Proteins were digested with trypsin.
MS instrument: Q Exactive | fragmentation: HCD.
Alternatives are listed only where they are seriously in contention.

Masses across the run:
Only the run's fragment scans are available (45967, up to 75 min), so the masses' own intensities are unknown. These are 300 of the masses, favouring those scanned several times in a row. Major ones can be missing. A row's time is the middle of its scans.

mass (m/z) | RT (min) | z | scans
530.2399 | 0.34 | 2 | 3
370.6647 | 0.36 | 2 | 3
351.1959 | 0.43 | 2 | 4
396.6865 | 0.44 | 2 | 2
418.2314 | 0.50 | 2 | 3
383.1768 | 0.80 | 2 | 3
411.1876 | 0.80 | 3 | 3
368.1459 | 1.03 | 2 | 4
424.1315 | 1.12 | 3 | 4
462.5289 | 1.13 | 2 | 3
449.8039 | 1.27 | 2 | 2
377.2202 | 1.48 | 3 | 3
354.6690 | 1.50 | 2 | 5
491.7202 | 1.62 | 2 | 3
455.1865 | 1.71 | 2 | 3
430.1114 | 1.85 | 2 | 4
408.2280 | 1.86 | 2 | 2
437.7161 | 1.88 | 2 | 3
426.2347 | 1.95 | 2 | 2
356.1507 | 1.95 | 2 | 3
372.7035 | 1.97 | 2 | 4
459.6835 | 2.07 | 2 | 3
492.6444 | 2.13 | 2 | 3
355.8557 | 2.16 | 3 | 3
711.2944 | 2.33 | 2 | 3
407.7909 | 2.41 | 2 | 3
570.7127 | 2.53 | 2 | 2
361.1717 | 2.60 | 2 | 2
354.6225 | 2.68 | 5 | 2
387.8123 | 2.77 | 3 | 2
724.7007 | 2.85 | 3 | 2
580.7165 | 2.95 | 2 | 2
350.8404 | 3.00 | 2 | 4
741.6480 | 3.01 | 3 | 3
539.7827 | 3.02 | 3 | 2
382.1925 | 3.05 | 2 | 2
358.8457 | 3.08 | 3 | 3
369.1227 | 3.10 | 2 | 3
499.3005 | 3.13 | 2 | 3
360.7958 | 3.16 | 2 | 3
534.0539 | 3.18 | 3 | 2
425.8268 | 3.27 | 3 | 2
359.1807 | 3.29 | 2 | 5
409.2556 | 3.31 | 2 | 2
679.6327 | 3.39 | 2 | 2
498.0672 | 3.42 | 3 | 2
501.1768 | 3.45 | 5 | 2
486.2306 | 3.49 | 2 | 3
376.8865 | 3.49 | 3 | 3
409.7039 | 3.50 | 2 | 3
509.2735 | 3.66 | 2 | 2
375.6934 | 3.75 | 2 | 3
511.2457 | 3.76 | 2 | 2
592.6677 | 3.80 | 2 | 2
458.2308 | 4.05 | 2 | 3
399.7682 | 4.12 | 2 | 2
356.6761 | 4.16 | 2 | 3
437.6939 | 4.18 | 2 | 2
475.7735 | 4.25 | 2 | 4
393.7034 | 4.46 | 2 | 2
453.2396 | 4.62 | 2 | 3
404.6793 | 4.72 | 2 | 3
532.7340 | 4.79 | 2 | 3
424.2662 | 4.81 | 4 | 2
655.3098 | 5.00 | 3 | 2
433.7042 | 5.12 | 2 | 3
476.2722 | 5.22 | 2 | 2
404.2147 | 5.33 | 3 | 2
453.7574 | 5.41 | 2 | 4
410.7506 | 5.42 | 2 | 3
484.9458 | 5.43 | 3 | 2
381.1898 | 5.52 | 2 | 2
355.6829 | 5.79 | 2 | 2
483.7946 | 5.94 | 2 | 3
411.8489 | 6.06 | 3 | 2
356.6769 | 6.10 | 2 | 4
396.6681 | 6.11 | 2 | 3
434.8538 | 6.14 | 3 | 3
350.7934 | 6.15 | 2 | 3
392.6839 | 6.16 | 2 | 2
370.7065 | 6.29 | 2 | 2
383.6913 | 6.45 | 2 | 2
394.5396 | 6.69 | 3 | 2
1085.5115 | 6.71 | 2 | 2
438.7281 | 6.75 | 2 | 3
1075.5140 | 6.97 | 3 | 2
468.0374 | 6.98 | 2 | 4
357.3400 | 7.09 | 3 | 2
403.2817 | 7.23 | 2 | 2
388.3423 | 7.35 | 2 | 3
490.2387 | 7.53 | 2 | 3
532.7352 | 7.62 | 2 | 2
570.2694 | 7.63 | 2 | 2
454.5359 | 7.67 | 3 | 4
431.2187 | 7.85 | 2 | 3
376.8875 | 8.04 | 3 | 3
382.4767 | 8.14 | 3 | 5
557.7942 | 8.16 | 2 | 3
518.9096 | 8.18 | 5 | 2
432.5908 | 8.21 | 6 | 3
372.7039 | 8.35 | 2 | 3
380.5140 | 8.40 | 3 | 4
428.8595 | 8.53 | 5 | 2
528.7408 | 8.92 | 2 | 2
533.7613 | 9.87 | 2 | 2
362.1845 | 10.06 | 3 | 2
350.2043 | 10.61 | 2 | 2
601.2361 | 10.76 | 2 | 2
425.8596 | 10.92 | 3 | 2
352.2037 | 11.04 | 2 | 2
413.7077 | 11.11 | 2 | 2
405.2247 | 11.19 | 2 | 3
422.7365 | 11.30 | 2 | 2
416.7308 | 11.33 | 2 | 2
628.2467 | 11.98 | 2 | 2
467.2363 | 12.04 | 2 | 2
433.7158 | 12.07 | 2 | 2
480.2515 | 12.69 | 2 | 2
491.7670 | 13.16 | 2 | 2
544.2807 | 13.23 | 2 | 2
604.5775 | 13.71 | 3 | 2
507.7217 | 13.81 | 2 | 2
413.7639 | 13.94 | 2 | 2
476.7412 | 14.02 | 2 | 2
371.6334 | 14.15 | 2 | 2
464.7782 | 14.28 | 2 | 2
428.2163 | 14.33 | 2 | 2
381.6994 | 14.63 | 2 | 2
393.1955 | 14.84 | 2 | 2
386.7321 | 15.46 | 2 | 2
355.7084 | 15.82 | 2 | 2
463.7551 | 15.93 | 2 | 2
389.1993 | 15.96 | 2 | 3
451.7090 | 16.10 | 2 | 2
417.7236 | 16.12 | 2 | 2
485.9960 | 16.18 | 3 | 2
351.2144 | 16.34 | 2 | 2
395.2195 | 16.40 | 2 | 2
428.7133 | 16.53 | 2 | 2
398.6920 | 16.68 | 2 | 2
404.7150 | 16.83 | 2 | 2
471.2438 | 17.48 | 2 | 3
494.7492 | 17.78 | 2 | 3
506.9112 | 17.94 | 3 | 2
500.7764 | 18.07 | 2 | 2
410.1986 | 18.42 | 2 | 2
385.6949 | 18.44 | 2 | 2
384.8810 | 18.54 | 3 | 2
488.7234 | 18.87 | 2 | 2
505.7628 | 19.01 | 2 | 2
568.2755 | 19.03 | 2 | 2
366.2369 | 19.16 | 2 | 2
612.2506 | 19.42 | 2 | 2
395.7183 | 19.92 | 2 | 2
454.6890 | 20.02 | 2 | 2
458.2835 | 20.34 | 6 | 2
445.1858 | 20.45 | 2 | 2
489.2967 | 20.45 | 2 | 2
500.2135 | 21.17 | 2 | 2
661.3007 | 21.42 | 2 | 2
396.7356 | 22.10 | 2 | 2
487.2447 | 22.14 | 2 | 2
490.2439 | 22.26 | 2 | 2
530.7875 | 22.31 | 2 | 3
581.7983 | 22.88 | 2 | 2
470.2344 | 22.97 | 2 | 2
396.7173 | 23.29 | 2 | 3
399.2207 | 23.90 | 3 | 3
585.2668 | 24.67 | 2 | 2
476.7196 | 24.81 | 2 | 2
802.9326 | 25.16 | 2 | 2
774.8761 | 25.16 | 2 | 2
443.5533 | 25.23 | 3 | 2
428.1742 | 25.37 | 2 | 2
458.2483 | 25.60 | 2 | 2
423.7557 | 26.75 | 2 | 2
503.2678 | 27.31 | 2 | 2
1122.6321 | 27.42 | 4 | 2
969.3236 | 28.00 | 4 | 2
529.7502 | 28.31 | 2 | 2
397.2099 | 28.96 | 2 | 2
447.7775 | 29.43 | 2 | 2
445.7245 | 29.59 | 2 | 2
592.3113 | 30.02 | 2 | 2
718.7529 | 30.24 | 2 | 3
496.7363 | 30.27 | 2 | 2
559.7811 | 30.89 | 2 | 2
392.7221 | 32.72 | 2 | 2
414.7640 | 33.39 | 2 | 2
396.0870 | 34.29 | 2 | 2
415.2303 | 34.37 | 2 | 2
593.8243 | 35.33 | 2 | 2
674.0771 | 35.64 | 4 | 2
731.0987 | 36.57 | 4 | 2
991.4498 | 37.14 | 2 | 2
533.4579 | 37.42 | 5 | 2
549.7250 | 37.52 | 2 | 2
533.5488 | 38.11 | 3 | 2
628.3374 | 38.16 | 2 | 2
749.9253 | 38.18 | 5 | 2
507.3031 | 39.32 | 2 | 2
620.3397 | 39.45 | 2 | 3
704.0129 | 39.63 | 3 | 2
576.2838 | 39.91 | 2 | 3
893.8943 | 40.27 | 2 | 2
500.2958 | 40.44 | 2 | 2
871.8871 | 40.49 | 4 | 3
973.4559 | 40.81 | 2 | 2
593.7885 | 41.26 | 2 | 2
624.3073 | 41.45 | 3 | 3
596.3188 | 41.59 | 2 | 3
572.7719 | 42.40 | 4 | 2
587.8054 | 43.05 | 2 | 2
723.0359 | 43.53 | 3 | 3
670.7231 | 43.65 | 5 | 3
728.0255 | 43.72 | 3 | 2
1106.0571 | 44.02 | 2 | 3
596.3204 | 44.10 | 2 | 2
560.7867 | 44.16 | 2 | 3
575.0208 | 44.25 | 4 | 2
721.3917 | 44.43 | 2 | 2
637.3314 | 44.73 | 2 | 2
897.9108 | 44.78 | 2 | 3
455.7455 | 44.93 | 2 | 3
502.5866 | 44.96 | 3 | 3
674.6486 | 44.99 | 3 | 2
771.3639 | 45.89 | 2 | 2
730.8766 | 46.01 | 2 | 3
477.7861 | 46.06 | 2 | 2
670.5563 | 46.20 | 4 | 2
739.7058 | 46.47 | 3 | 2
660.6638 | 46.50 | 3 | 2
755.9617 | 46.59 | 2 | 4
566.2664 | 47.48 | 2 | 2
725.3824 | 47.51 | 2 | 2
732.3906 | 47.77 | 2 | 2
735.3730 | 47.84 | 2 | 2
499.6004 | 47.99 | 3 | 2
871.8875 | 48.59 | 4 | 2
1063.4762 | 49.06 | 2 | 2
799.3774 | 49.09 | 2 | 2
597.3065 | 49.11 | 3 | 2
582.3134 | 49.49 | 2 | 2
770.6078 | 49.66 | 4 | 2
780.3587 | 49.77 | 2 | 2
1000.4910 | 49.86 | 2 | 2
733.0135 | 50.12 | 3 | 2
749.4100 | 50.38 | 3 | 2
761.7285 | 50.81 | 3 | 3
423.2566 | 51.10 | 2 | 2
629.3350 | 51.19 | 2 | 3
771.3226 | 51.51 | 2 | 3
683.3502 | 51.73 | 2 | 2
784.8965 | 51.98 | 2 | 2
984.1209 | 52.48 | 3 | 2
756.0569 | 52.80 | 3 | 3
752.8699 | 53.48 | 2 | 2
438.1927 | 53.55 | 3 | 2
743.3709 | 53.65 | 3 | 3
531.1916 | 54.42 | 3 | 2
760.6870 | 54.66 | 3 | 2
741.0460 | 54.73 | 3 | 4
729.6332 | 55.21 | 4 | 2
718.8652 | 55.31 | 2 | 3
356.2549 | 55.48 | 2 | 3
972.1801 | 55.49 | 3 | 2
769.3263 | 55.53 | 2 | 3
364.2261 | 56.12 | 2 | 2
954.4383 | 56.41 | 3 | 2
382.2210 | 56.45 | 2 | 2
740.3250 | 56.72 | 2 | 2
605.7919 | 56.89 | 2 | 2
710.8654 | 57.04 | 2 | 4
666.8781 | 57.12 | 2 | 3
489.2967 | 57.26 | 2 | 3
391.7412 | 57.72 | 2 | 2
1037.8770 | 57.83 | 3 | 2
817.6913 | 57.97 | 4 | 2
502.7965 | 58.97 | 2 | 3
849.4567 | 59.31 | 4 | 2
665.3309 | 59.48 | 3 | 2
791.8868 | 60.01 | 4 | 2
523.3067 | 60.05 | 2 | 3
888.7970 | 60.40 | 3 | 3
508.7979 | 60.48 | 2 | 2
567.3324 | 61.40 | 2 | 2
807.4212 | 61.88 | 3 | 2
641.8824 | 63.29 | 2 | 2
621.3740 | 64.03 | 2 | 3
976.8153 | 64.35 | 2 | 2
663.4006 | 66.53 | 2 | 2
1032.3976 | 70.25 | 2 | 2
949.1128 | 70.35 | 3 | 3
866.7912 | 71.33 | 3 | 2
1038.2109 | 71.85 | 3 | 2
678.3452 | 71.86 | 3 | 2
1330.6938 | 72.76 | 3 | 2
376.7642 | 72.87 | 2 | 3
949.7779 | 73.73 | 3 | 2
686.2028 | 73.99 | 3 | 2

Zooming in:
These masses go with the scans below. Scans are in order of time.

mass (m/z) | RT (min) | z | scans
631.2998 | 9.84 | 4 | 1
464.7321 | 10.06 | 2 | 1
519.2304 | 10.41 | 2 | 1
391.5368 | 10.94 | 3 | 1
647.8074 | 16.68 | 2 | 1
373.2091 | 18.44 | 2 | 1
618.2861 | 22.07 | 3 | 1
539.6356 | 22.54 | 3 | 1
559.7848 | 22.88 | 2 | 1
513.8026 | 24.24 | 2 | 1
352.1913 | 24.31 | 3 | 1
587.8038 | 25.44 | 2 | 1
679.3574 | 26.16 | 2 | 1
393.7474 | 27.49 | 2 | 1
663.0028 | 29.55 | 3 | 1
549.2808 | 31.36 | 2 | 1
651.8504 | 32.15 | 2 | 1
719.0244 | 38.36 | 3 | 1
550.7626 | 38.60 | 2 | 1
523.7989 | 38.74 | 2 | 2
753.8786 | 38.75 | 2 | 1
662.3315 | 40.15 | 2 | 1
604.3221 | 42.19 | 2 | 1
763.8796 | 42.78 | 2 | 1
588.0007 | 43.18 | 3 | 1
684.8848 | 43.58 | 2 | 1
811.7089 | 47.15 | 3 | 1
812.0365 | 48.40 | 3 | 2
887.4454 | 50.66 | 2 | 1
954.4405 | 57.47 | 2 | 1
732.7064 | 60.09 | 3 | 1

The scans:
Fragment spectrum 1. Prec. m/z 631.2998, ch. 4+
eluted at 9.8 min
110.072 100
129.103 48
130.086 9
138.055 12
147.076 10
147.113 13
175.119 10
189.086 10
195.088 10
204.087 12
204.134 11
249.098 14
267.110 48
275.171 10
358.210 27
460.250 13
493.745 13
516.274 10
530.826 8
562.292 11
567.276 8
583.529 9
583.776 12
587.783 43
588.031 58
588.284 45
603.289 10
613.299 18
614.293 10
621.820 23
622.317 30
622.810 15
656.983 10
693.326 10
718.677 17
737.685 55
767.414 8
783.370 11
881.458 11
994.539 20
What each peak is: none
Leading candidate: not identified

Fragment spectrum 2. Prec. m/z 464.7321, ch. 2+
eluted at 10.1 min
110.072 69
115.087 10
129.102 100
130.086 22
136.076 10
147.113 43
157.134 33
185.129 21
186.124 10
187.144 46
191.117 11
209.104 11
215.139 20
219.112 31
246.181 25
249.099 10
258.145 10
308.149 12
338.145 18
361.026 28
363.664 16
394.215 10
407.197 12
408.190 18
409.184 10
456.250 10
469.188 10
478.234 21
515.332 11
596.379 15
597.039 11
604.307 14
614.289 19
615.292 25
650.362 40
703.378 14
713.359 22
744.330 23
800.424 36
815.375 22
What each peak is:
147.113 y1 +K
407.197 y3 +ME
478.234 y4 +A
615.292 y5 +H
308.149 y5++
744.330 y6 +E
815.375 y7 +A
408.190 y7++
185.129 b2 +LA
129.102 y1-H2O
130.086 y1-NH3
258.145 y2-H2O
363.664 y6-H2O++
157.134 a2
338.145 int. AEH
409.184 int. AEHA
469.188 int. EHAM
110.072 imm. H
Leading candidate: LAEHAMEK (prob. 99%)

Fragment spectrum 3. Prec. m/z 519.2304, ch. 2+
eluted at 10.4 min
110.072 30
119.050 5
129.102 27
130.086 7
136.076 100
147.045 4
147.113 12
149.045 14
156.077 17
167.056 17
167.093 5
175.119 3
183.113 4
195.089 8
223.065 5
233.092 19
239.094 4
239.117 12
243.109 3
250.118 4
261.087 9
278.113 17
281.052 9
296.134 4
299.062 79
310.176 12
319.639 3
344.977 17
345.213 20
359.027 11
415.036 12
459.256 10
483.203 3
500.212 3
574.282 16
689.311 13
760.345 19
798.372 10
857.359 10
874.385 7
What each peak is: none
Leading candidate: no reliable match

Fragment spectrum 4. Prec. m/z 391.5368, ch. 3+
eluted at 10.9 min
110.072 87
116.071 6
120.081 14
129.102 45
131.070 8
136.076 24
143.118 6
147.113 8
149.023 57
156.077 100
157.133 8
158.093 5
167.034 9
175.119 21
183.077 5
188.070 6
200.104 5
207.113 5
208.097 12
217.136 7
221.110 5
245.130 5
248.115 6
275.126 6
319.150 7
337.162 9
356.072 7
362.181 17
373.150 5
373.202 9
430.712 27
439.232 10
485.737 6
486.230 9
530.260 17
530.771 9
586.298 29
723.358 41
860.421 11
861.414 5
What each peak is:
175.119 y1 +R
439.232 y3 +TY
586.298 y4 +F
723.358 y5 +H
362.181 y5++
860.421 y6 +H
430.712 y6++
530.260 y8++ +AQ
158.093 y1-NH3
485.737 y7-H2O++
486.230 y7-NH3++
157.133 a2
200.104 int. AQ
275.126 int. HH
337.162 int. AQH
110.072 imm. H
120.081 imm. F
136.076 imm. Y
Leading candidate: IAQHHFTYR (prob. 99%)

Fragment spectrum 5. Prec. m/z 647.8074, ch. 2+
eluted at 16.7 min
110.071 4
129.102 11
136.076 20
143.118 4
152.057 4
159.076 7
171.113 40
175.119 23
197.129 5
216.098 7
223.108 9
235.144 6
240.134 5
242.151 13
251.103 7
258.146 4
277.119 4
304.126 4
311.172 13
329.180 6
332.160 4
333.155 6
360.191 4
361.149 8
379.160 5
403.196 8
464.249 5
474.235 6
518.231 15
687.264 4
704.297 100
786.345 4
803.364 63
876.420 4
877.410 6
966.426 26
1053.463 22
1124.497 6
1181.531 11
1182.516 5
What each peak is:
175.119 y1 +R
518.231 y4 +NND
704.297 y6 +GE
803.364 y7 +V
966.426 y8 +Y
1053.463 y9 +S
1124.497 y10 +A
1181.531 y11 +G
171.113 b2 +LG
242.151 b3 +A
329.180 b4 +S
687.264 y6-NH3
786.345 y7-NH3
311.172 b4-H2O
474.235 b5-H2O
143.118 a2
159.076 int. AS
216.098 int. GAS
223.108 int. SY-CO
251.103 int. SY
379.160 int. GASY
136.076 imm. Y
Leading candidate: LGASYVGENNDR (prob. 99%)

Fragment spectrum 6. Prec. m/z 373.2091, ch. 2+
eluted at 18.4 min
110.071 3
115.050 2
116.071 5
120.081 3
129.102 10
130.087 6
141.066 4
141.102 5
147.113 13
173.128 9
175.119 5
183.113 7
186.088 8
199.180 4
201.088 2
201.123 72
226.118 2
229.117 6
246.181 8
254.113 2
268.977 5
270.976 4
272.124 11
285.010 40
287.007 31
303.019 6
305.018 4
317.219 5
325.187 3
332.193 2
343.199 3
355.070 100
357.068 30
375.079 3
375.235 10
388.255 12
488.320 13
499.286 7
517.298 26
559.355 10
What each peak is:
147.113 y1 +K
246.181 y2 +V
317.219 y3 +A
388.255 y4 +A
517.298 y5 +E
229.117 b2 +DL
129.102 y1-H2O
130.087 y1-NH3
499.286 y5-H2O
201.123 a2
254.113 int. EAA-H2O
272.124 int. EAA
Leading candidate: DLEAAVK (prob. 98%)

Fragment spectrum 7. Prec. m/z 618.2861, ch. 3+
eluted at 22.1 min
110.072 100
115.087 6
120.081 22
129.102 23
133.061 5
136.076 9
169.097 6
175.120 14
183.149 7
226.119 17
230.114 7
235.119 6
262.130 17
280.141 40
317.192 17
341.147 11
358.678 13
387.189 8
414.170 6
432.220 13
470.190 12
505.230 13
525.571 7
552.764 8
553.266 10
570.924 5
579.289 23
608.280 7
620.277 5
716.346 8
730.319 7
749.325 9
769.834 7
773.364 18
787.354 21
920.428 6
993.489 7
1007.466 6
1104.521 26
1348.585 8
What each peak is:
175.120 y1 +R
317.192 y3 +AA
432.220 y4 +D
579.289 y5 +F
716.346 y6 +H
358.678 y6++
773.364 y7 +G
387.189 y7++
920.428 y8 +F
1007.466 y9 +S
1104.521 y10 +P
552.764 y10++
1348.585 y12 +DE
787.354 y14++ +PQ
570.924 y15+++ +H
280.141 b3 +AAH
620.277 b6 +PQD
749.325 b7 +E
608.280 y11-H2O++
730.319 y13-NH3++
262.130 b3-H2O
115.087 a2
226.119 int. PQ
235.119 int. HP
341.147 int. PQD
470.190 int. PQDE
110.072 imm. H
120.081 imm. F
553.266 y10++ 13C
Leading candidate: AAHPQDEPSFGHFDAAR (prob. 99%)

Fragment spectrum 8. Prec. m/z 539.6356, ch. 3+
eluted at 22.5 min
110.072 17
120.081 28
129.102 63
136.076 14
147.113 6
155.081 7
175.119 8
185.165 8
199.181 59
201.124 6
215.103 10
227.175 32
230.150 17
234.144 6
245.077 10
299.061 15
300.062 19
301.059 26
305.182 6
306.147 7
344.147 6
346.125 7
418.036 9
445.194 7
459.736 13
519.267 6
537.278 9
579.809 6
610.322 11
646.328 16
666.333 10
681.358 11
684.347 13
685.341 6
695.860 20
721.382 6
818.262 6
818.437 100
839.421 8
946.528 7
What each peak is:
175.119 y1 +R
721.382 y7
818.437 y8 +P
946.528 y9 +K
646.328 y12++ +DET
695.860 y13++ +V
227.175 b2 +LL
579.809 y11-H2O++
199.181 a2
344.147 int. VDE
346.125 int. DET
445.194 int. VDET
Leading candidate: LLVDETKPTSGTVTR (prob. 90%)

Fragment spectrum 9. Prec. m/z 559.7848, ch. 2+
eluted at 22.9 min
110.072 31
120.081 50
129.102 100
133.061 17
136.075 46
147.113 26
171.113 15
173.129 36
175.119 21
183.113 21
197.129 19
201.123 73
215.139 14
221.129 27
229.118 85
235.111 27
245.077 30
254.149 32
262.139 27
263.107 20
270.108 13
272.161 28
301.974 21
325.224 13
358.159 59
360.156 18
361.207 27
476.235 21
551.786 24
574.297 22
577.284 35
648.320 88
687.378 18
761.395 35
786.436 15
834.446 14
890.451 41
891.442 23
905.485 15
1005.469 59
What each peak is:
147.113 y1 +K
262.139 y2 +D
361.207 y3 +V
476.235 y4 +D
577.284 y5 +T
648.320 y6 +A
761.395 y7 +I
890.451 y8 +E
1005.469 y9 +D
229.118 b2 +ID
358.159 b3 +E
129.102 y1-H2O
201.123 a2
245.077 int. DE
Leading candidate: IDEIATDVDK (prob. 99%)

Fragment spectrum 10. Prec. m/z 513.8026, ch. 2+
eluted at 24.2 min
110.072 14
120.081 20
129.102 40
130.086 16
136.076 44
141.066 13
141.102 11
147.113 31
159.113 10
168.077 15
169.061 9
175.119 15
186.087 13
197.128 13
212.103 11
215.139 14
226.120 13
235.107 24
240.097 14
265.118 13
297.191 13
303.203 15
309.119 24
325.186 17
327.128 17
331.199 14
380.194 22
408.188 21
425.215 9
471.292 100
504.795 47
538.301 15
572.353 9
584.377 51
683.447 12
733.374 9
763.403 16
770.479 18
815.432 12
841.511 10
What each peak is:
147.113 y1 +K
303.203 y3 +GV
471.292 y5 +PA
584.377 y6 +L
683.447 y7 +V
770.479 y8 +S
841.511 y9 +A
186.087 b2 +QG
129.102 y1-H2O
130.086 y1-NH3
168.077 b2-H2O
169.061 b2-NH3
240.097 b3-NH3
327.128 b4-NH3
425.215 b5-H2O
538.301 b6-H2O
763.403 b9-H2O
504.795 precursor-H2O++
226.120 int. PAG
325.186 int. PAGV
Leading candidate: QGASVLPAGVK (prob. 99%)

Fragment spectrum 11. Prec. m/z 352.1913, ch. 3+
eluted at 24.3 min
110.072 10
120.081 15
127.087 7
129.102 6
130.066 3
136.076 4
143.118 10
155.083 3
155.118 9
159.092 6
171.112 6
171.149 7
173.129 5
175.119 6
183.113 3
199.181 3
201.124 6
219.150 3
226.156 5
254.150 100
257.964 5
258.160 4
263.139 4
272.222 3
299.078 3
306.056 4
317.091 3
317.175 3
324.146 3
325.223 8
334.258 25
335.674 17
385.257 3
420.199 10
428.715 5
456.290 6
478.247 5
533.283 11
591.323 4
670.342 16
What each peak is:
263.139 y2 +PF
533.283 y4 +NR
670.342 y5 +H
335.674 y5++
428.715 y6++ +W
478.247 y7++ +V
420.199 y6-NH3++
171.149 a2
110.072 imm. H
120.081 imm. F
159.092 imm. W
Leading candidate: VVWHNRPF (prob. 99%)

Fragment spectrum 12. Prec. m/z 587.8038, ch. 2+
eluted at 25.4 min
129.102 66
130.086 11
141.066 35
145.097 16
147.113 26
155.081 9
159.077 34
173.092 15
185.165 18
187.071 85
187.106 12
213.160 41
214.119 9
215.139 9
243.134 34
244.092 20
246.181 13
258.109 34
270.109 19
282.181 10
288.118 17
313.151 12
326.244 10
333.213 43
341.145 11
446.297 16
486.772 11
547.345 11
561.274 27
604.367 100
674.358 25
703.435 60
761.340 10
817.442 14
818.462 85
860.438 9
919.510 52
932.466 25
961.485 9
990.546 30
What each peak is:
561.274 y6
674.358 y7 +L
860.438 y8 +W
961.485 y9 +T
214.119 b2 +VN
Leading candidate: VNTWLGNSAGR (prob. 90%)

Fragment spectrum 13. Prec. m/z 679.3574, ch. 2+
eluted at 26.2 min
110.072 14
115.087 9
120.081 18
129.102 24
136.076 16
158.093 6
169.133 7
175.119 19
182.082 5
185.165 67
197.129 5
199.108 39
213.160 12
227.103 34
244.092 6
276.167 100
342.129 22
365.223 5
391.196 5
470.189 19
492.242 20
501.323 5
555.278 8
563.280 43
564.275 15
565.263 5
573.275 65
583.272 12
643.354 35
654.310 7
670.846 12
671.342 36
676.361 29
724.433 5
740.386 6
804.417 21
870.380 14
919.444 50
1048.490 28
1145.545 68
What each peak is:
175.119 y1 +R
276.167 y2 +T
391.196 y3 +D
492.242 y4 +T
563.280 y5 +A
676.361 y6 +L
804.417 y7 +Q
919.444 y8 +D
1048.490 y9 +E
1145.545 y10 +P
573.275 y10++
213.160 b2 +VI
158.093 y1-NH3
564.275 y10-H2O++
185.165 a2
199.108 int. PE-CO
227.103 int. PE
244.092 int. DQ
342.129 int. PED
470.189 int. PEDQ
583.272 int. PEDQL
654.310 int. PEDQLA
Leading candidate: VIPEDQLATDTR (prob. 99%)

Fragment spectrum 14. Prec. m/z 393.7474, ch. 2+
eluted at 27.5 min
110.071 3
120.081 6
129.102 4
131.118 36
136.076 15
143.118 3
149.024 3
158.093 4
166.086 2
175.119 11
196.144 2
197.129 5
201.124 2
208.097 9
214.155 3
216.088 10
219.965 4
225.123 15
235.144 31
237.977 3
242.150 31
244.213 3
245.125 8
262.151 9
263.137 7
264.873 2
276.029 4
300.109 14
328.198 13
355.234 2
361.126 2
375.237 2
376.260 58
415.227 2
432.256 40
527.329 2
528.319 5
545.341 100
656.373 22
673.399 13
What each peak is:
175.119 y1 +R
262.151 y2 +S
375.237 y3 +I
432.256 y4 +G
545.341 y5 +L
673.399 y6 +Q
242.150 b2 +LQ
355.234 b3 +L
158.093 y1-NH3
245.125 y2-NH3
415.227 y4-NH3
527.329 y5-H2O
528.319 y5-NH3
656.373 y6-NH3
328.198 y6-H2O++
225.123 b2-NH3
214.155 a2
201.124 int. IS
Leading candidate: LQLGISR (prob. 98%)

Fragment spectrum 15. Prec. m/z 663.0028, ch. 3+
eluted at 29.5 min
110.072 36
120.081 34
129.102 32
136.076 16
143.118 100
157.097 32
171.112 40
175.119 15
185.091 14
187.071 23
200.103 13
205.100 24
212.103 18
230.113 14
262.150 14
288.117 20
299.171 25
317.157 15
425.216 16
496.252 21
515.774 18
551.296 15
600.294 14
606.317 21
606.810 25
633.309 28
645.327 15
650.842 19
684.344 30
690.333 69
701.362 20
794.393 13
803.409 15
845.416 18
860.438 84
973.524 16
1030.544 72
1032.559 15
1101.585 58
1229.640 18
What each peak is:
175.119 y1 +R
262.150 y2 +S
425.216 y3 +Y
496.252 y4 +A
633.309 y5 +H
317.157 y5++
690.333 y6 +G
803.409 y7 +L
860.438 y8 +G
973.524 y9 +L
1030.544 y10 +G
515.774 y10++
1101.585 y11 +A
551.296 y11++
1229.640 y12 +Q
650.842 y13++ +A
701.362 y14++ +T
794.393 y16++ +GE
171.112 b2 +GL
299.171 b3 +Q
606.317 y12-H2O++
606.810 y12-NH3++
143.118 a2
187.071 int. GE
200.103 int. AQ
212.103 int. QT-H2O
230.113 int. QT
288.117 int. TGE
110.072 imm. H
136.076 imm. Y
Leading candidate: GLQTGETAQAGLGLGHAYSR (prob. 99%)

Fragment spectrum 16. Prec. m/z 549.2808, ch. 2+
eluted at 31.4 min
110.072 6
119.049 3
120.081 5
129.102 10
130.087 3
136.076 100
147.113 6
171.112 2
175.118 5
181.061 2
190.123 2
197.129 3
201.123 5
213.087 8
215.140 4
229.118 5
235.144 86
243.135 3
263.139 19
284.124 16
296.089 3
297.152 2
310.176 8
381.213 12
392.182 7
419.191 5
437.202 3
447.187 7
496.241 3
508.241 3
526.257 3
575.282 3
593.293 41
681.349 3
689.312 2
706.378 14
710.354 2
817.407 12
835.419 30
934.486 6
What each peak is:
147.113 y1 +K
310.176 y2 +Y
381.213 y3 +A
496.241 y4 +D
593.293 y5 +P
297.152 y5++
706.378 y6 +L
835.419 y7 +E
934.486 y8 +V
263.139 b2 +YV
392.182 b3 +E
129.102 y1-H2O
130.087 y1-NH3
575.282 y5-H2O
817.407 y7-H2O
235.144 a2
201.123 int. VE-CO
213.087 int. PD
215.140 int. EL-CO
229.118 int. VE
243.135 int. EL
284.124 int. PDA
447.187 int. PDAY
136.076 imm. Y
Leading candidate: YVELPDAYK (prob. 99%)

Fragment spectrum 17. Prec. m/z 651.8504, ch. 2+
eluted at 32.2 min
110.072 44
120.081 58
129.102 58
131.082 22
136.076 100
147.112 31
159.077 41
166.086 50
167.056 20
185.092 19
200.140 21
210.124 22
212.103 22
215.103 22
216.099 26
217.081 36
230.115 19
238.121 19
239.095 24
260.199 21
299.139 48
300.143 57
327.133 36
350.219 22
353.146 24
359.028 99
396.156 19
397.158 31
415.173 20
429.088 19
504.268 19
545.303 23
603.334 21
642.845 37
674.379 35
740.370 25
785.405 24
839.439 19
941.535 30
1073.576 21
What each peak is:
147.112 y1 +K
260.199 y2 +L
504.268 y4 +DE
603.334 y5 +V
674.379 y6 +A
1073.576 y10
230.115 b2 +QT
129.102 y1-H2O
785.405 y7-NH3
212.103 b2-H2O
642.845 precursor-H2O++
Leading candidate: QTASLQAVDELK (prob. 99%)

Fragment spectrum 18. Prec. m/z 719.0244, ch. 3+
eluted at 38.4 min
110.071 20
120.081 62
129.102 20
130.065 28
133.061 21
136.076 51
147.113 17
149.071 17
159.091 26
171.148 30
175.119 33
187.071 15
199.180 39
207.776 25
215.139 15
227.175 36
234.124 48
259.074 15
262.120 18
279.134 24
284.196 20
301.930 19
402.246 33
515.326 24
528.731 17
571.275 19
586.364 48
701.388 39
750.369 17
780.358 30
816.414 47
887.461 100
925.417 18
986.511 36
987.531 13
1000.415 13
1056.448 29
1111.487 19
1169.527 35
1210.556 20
What each peak is:
175.119 y1 +R
402.246 y3 +VQ
515.326 y4 +I
586.364 y5 +A
701.388 y6 +D
816.414 y7 +D
887.461 y8 +A
986.511 y9 +V
262.120 b2 +NF
1056.448 b10
528.731 b10++
1169.527 b11 +L
234.124 a2
187.071 int. EG
284.196 int. LVA
110.071 imm. H
120.081 imm. F
Leading candidate: NFSNNHGVEGLVADDAIVQR (prob. 99%)

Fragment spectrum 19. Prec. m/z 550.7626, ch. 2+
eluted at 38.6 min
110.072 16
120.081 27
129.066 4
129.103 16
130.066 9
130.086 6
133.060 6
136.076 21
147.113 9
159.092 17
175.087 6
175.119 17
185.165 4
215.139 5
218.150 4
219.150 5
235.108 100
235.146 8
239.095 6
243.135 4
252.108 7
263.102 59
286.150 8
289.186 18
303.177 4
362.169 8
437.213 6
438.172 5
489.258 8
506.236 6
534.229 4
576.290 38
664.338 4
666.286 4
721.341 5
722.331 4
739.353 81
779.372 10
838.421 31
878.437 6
What each peak is:
175.119 y1 +R
303.177 y2 +Q
489.258 y3 +W
576.290 y4 +S
739.353 y5 +Y
838.421 y6 +V
263.102 b2 +DF
362.169 b3 +V
286.150 y2-NH3
721.341 y5-H2O
722.331 y5-NH3
235.108 a2
120.081 imm. F
136.076 imm. Y
159.092 imm. W
Leading candidate: DFVYSWQR (prob. 99%)

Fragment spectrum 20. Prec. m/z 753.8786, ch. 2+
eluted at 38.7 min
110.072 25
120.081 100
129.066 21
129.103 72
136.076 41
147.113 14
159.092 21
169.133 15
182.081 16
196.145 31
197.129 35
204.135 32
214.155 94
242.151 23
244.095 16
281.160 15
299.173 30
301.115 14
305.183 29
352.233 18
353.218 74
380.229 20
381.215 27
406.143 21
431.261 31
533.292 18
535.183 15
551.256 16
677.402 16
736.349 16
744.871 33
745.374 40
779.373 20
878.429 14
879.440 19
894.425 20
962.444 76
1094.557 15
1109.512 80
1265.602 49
What each peak is:
147.113 y1 +K
204.135 y2 +G
305.183 y3 +T
533.292 y5 +DL
962.444 y9
1109.512 y10 +F
1265.602 y12 +GV
242.151 b2 +QI
299.173 b3 +G
129.103 y1-H2O
281.160 b3-H2O
380.229 b4-H2O
381.215 b4-NH3
214.155 a2
744.871 precursor-H2O++
745.374 precursor-NH3++
244.095 int. EN
301.115 int. GEN
120.081 imm. F
Leading candidate: QIGVFGENEDLTGK (prob. 99%)

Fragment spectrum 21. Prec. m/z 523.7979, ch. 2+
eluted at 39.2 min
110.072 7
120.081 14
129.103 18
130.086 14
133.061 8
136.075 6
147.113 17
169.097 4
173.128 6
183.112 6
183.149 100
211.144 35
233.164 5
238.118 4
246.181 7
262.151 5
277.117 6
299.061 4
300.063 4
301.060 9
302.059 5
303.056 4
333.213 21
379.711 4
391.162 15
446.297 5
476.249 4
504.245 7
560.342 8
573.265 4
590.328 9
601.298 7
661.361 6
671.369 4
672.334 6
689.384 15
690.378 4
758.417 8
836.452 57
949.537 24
What each peak is:
147.113 y1 +K
246.181 y2 +V
333.213 y3 +S
446.297 y4 +I
560.342 y5 +N
689.384 y6 +E
836.452 y7 +F
949.537 y8 +L
211.144 b2 +PL
601.298 b5 +FEN
129.103 y1-H2O
130.086 y1-NH3
671.369 y6-H2O
183.149 a2
277.117 int. FE
391.162 int. FEN
504.245 int. LFEN
120.081 imm. F
Leading candidate: PLFENISVK (prob. 99%)

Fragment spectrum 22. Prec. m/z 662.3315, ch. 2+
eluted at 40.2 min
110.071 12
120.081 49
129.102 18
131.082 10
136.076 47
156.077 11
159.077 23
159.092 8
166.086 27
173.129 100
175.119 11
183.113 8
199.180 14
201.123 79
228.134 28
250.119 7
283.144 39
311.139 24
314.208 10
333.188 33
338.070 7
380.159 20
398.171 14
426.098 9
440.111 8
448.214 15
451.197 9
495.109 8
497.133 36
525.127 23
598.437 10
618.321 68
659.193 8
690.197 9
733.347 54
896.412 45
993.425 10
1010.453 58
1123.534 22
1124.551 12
What each peak is:
175.119 y1 +R
333.188 y3 +AS
448.214 y4 +D
618.321 y6 +GL
733.347 y7 +D
896.412 y8 +Y
1010.453 y9 +N
1123.534 y10 +L
201.123 b2 +SL
314.208 b3 +L
993.425 y9-NH3
183.113 b2-H2O
173.129 a2
131.082 int. AS-CO
159.077 int. AS
228.134 int. LN
136.076 imm. Y
Leading candidate: SLLNYDGLDASR (prob. 99%)

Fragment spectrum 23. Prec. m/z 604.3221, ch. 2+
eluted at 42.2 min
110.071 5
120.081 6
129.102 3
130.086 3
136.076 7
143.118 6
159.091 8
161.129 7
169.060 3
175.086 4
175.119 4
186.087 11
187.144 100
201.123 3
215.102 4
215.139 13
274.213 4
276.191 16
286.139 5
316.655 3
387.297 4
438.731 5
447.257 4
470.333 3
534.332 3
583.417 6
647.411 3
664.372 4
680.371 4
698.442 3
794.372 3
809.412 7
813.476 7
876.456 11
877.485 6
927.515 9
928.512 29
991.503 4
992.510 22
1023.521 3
What each peak is:
175.119 y1 +R
680.371 y5
809.412 y6 +E
215.102 b2 +VD
286.139 b3 +A
136.076 imm. Y
Leading candidate: VDAIEYLTQR (prob. 90%)

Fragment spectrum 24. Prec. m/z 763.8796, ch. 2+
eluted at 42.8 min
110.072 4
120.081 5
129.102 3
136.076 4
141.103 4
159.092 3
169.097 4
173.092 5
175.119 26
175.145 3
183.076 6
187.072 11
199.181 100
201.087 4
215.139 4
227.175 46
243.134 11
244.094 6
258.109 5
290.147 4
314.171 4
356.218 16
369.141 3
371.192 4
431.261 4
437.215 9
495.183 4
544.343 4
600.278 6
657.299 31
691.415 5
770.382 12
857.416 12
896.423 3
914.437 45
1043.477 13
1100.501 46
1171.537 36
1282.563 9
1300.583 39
What each peak is:
175.119 y1 +R
290.147 y2 +D
437.215 y3 +F
600.278 y4 +Y
657.299 y5 +G
770.382 y6 +L
857.416 y7 +S
914.437 y8 +G
1043.477 y9 +E
1100.501 y10 +G
1171.537 y11 +A
1300.583 y12 +E
227.175 b2 +LI
356.218 b3 +E
896.423 y8-H2O
1282.563 y12-H2O
199.181 a2
173.092 int. EA-CO
183.076 int. EA-H2O
187.072 int. GE
201.087 int. EA
215.139 int. IE-CO
243.134 int. IE
244.094 int. GEG
258.109 int. EAG
314.171 int. IEA
371.192 int. IEAG
120.081 imm. F
136.076 imm. Y
Leading candidate: LIEAGEGSLGYFDR (prob. 99%)

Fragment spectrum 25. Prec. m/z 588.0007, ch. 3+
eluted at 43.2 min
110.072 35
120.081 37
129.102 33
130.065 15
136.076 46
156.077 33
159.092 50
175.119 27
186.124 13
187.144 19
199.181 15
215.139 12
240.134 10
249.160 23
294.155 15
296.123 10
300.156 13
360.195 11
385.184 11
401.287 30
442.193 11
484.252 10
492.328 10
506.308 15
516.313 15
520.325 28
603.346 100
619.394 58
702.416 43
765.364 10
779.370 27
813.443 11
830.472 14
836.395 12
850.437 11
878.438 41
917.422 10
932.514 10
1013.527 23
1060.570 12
What each peak is:
175.119 y1 +R
401.287 y3 +IL
516.313 y4 +D
603.346 y5 +S
702.416 y6 +V
830.472 y7 +Q
520.325 b5
619.394 b6 +V
932.514 b9 +PSE
1060.570 b10 +Q
813.443 y7-NH3
199.181 a2
492.328 a5
294.155 int. GHV
442.193 int. PSEQ
110.072 imm. H
Leading candidate: LIGHVVPSEQVSDILR (prob. 99%)

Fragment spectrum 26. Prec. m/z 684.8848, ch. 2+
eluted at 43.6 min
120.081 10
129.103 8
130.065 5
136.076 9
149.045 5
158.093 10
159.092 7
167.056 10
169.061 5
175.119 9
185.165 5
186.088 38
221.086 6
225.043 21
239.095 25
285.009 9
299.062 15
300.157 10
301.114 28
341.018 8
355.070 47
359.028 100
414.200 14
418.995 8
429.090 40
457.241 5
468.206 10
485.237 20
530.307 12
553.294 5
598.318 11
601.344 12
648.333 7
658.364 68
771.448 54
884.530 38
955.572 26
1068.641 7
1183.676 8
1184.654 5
What each peak is:
175.119 y1 +R
530.307 y6
601.344 y7 +A
658.364 y8 +G
771.448 y9 +I
884.530 y10 +I
955.572 y11 +A
1068.641 y12 +L
1183.676 y13 +D
186.088 b2 +NA
301.114 b3 +D
414.200 b4 +L
485.237 b5 +A
598.318 b6 +I
169.061 b2-NH3
468.206 b5-NH3
158.093 a2
457.241 a5
300.157 int. ADL
Leading candidate: NADLAIIGAGGAGLR (prob. 99%)

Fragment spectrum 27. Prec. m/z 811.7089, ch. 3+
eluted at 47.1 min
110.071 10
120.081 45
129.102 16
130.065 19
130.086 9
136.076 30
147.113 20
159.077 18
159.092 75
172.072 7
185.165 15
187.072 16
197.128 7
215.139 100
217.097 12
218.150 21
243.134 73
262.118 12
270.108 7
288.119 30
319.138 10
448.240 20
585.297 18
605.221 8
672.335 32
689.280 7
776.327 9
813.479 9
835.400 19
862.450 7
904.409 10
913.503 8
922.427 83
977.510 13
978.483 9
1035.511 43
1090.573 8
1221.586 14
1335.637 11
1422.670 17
What each peak is:
147.113 y1 +K
218.150 y2 +A
448.240 y4 +TE
585.297 y5 +H
672.335 y6 +S
835.400 y7 +Y
922.427 y8 +S
1035.511 y9 +I
1221.586 y10 +W
1335.637 y11 +N
1422.670 y12 +S
243.134 b2 +LE
129.102 y1-H2O
130.086 y1-NH3
904.409 y8-H2O
215.139 a2
159.077 int. TG
172.072 int. NG
187.072 int. GE
270.108 int. ETG-H2O
288.119 int. ETG
319.138 int. NGF
110.071 imm. H
120.081 imm. F
136.076 imm. Y
159.092 imm. W
Leading candidate: LETGEYNGFSNWISYSHTEAK (prob. 50%) / LETGEYNGFSNWLSYSHTEAK (prob. 50%)

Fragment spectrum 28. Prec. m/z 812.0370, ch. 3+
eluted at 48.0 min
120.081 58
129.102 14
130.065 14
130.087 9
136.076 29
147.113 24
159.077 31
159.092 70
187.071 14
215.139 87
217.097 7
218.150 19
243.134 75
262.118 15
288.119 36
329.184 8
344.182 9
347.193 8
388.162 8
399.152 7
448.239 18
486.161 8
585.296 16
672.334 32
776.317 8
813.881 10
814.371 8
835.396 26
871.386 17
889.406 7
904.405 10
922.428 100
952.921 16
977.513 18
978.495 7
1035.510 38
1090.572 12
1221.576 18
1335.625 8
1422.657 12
What each peak is:
147.113 y1 +K
218.150 y2 +A
347.193 y3 +E
448.239 y4 +T
585.296 y5 +H
672.334 y6 +S
835.396 y7 +Y
922.428 y8 +S
1035.510 y9 +I
1221.576 y10 +W
1335.625 y11 +N
1422.657 y12 +S
813.881 y14++ +GF
871.386 y15++ +N(deam)
952.921 y16++ +Y
243.134 b2 +LE
344.182 b3 +T
129.102 y1-H2O
130.087 y1-NH3
329.184 y3-H2O
904.405 y8-H2O
215.139 a2
159.077 int. TG
187.071 int. GE
288.119 int. ETG
388.162 int. SNW
120.081 imm. F
136.076 imm. Y
159.092 imm. W
Leading candidate: LETGEYN(deam)GFSNWISYSHTEAK (prob. 50%) / LETGEYN(deam)GFSNWLSYSHTEAK (prob. 50%)

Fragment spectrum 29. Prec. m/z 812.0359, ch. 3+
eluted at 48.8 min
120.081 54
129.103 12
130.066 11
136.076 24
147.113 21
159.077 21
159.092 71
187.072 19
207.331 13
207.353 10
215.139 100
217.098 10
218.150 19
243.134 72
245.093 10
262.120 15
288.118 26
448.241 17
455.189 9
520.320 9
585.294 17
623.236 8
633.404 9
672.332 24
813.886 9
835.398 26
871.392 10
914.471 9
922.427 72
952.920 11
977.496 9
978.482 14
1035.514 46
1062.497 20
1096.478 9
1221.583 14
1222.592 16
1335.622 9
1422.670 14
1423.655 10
What each peak is:
147.113 y1 +K
218.150 y2 +A
448.241 y4 +TE
585.294 y5 +H
672.332 y6 +S
835.398 y7 +Y
922.427 y8 +S
1035.514 y9 +I
1221.583 y10 +W
1335.622 y11 +N
1422.670 y12 +S
813.886 y14++ +GF
871.392 y15++ +N(deam)
952.920 y16++ +Y
1096.478 y19++ +TGE
243.134 b2 +LE
129.103 y1-H2O
215.139 a2
159.077 int. TG
187.072 int. GE
288.118 int. ETG
455.189 int. SHTE
120.081 imm. F
136.076 imm. Y
159.092 imm. W
1222.592 y10 13C
Leading candidate: LETGEYN(deam)GFSNWISYSHTEAK (prob. 50%) / LETGEYN(deam)GFSNWLSYSHTEAK (prob. 50%)

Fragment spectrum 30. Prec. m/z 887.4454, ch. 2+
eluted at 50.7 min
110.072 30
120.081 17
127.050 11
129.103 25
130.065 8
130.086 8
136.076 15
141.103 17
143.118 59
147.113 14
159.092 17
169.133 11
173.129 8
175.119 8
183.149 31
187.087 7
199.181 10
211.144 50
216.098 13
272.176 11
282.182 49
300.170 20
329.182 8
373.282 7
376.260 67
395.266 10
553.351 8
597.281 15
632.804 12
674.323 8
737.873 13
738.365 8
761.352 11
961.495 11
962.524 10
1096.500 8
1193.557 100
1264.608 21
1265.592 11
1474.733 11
What each peak is:
175.119 y1 +R
674.323 y6
761.352 y7 +S
1096.500 y10 +STF
1193.557 y11 +P
597.281 y11++
1264.608 y12 +A
632.804 y12++
1474.733 y14 +PL
737.873 y14++
300.170 b2 +LW
272.176 a2
282.182 int. PLA
120.081 imm. F
159.092 imm. W
Leading candidate: LWPLAPSTFSGGEQQR (prob. 90%)

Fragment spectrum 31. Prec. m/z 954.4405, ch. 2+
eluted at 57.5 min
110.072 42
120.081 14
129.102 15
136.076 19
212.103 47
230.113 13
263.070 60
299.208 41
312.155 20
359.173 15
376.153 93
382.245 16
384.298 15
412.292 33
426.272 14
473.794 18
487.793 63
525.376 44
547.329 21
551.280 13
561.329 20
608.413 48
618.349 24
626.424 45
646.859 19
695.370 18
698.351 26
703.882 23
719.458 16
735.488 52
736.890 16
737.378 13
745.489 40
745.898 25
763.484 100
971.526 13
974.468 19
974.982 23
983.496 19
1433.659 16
What each peak is:
551.280 y4
698.351 y5 +F
1433.659 y11
263.070 b2 +M(ox)D
376.153 b3 +L
129.102 y1-H2O
312.155 b3-CH4SO
120.081 imm. F
136.076 imm. Y
Leading candidate: M(ox)DLVDYQETVFEQFK (prob. 90%)

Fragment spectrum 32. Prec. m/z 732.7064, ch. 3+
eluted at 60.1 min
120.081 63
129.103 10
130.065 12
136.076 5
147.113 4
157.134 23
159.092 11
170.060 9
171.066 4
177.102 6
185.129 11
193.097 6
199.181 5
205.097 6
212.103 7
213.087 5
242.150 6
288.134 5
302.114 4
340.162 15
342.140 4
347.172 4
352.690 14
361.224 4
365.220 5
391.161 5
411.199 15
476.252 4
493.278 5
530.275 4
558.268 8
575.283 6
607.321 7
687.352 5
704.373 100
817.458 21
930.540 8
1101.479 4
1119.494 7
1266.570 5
What each peak is:
147.113 y1 +K
365.220 y3 +AF
493.278 y4 +Q
607.321 y5 +N
704.373 y6 +P
352.690 y6++
817.458 y7 +I
930.540 y8 +L
185.129 b2 +AI
242.150 b3 +G
575.283 b6 +FAD
1119.494 b12
1266.570 b13 +F
129.103 y1-H2O
476.252 y4-NH3
687.352 y6-NH3
1101.479 b12-H2O
157.134 a2
177.102 int. GF-CO
205.097 int. GF
212.103 int. PN
213.087 int. DP
340.162 int. PNQ
347.172 int. QAF
391.161 int. GFAD
411.199 int. PNQA
558.268 int. PNQAF
120.081 imm. F
Leading candidate: AIGFADPDSTSGFLIPNQAFK (prob. 99%)

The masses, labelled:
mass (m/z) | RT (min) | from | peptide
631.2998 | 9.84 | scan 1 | unknown
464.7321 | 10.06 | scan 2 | LAEHAMEK
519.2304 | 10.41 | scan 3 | unknown
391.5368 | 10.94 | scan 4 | IAQHHFTYR
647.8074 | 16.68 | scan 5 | LGASYVGENNDR
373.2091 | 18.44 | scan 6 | DLEAAVK
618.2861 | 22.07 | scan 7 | AAHPQDEPSFGHFDAAR
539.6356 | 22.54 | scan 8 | LLVDETKPTSGTVTR
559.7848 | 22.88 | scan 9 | IDEIATDVDK
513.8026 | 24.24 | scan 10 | QGASVLPAGVK
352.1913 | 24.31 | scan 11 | VVWHNRPF
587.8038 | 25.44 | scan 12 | VNTWLGNSAGR
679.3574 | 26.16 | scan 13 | VIPEDQLATDTR
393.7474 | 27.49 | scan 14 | LQLGISR
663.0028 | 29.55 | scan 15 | GLQTGETAQAGLGLGHAYSR
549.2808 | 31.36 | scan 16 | YVELPDAYK
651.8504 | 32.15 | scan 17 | QTASLQAVDELK
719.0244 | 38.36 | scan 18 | NFSNNHGVEGLVADDAIVQR
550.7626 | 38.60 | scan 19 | DFVYSWQR
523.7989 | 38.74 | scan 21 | PLFENISVK
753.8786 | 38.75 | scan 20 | QIGVFGENEDLTGK
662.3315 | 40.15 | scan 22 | SLLNYDGLDASR
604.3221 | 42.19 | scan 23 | VDAIEYLTQR
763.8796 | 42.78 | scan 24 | LIEAGEGSLGYFDR
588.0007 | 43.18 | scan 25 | LIGHVVPSEQVSDILR
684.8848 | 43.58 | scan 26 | NADLAIIGAGGAGLR
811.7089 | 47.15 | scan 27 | LETGEYNGFSNWISYSHTEAK (I or L uncertain)
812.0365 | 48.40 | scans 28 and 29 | LETGEYN(deam)GFSNWISYSHTEAK (I or L uncertain)
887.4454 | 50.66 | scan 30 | LWPLAPSTFSGGEQQR
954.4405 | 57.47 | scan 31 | M(ox)DLVDYQETVFEQFK
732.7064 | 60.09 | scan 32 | AIGFADPDSTSGFLIPNQAFK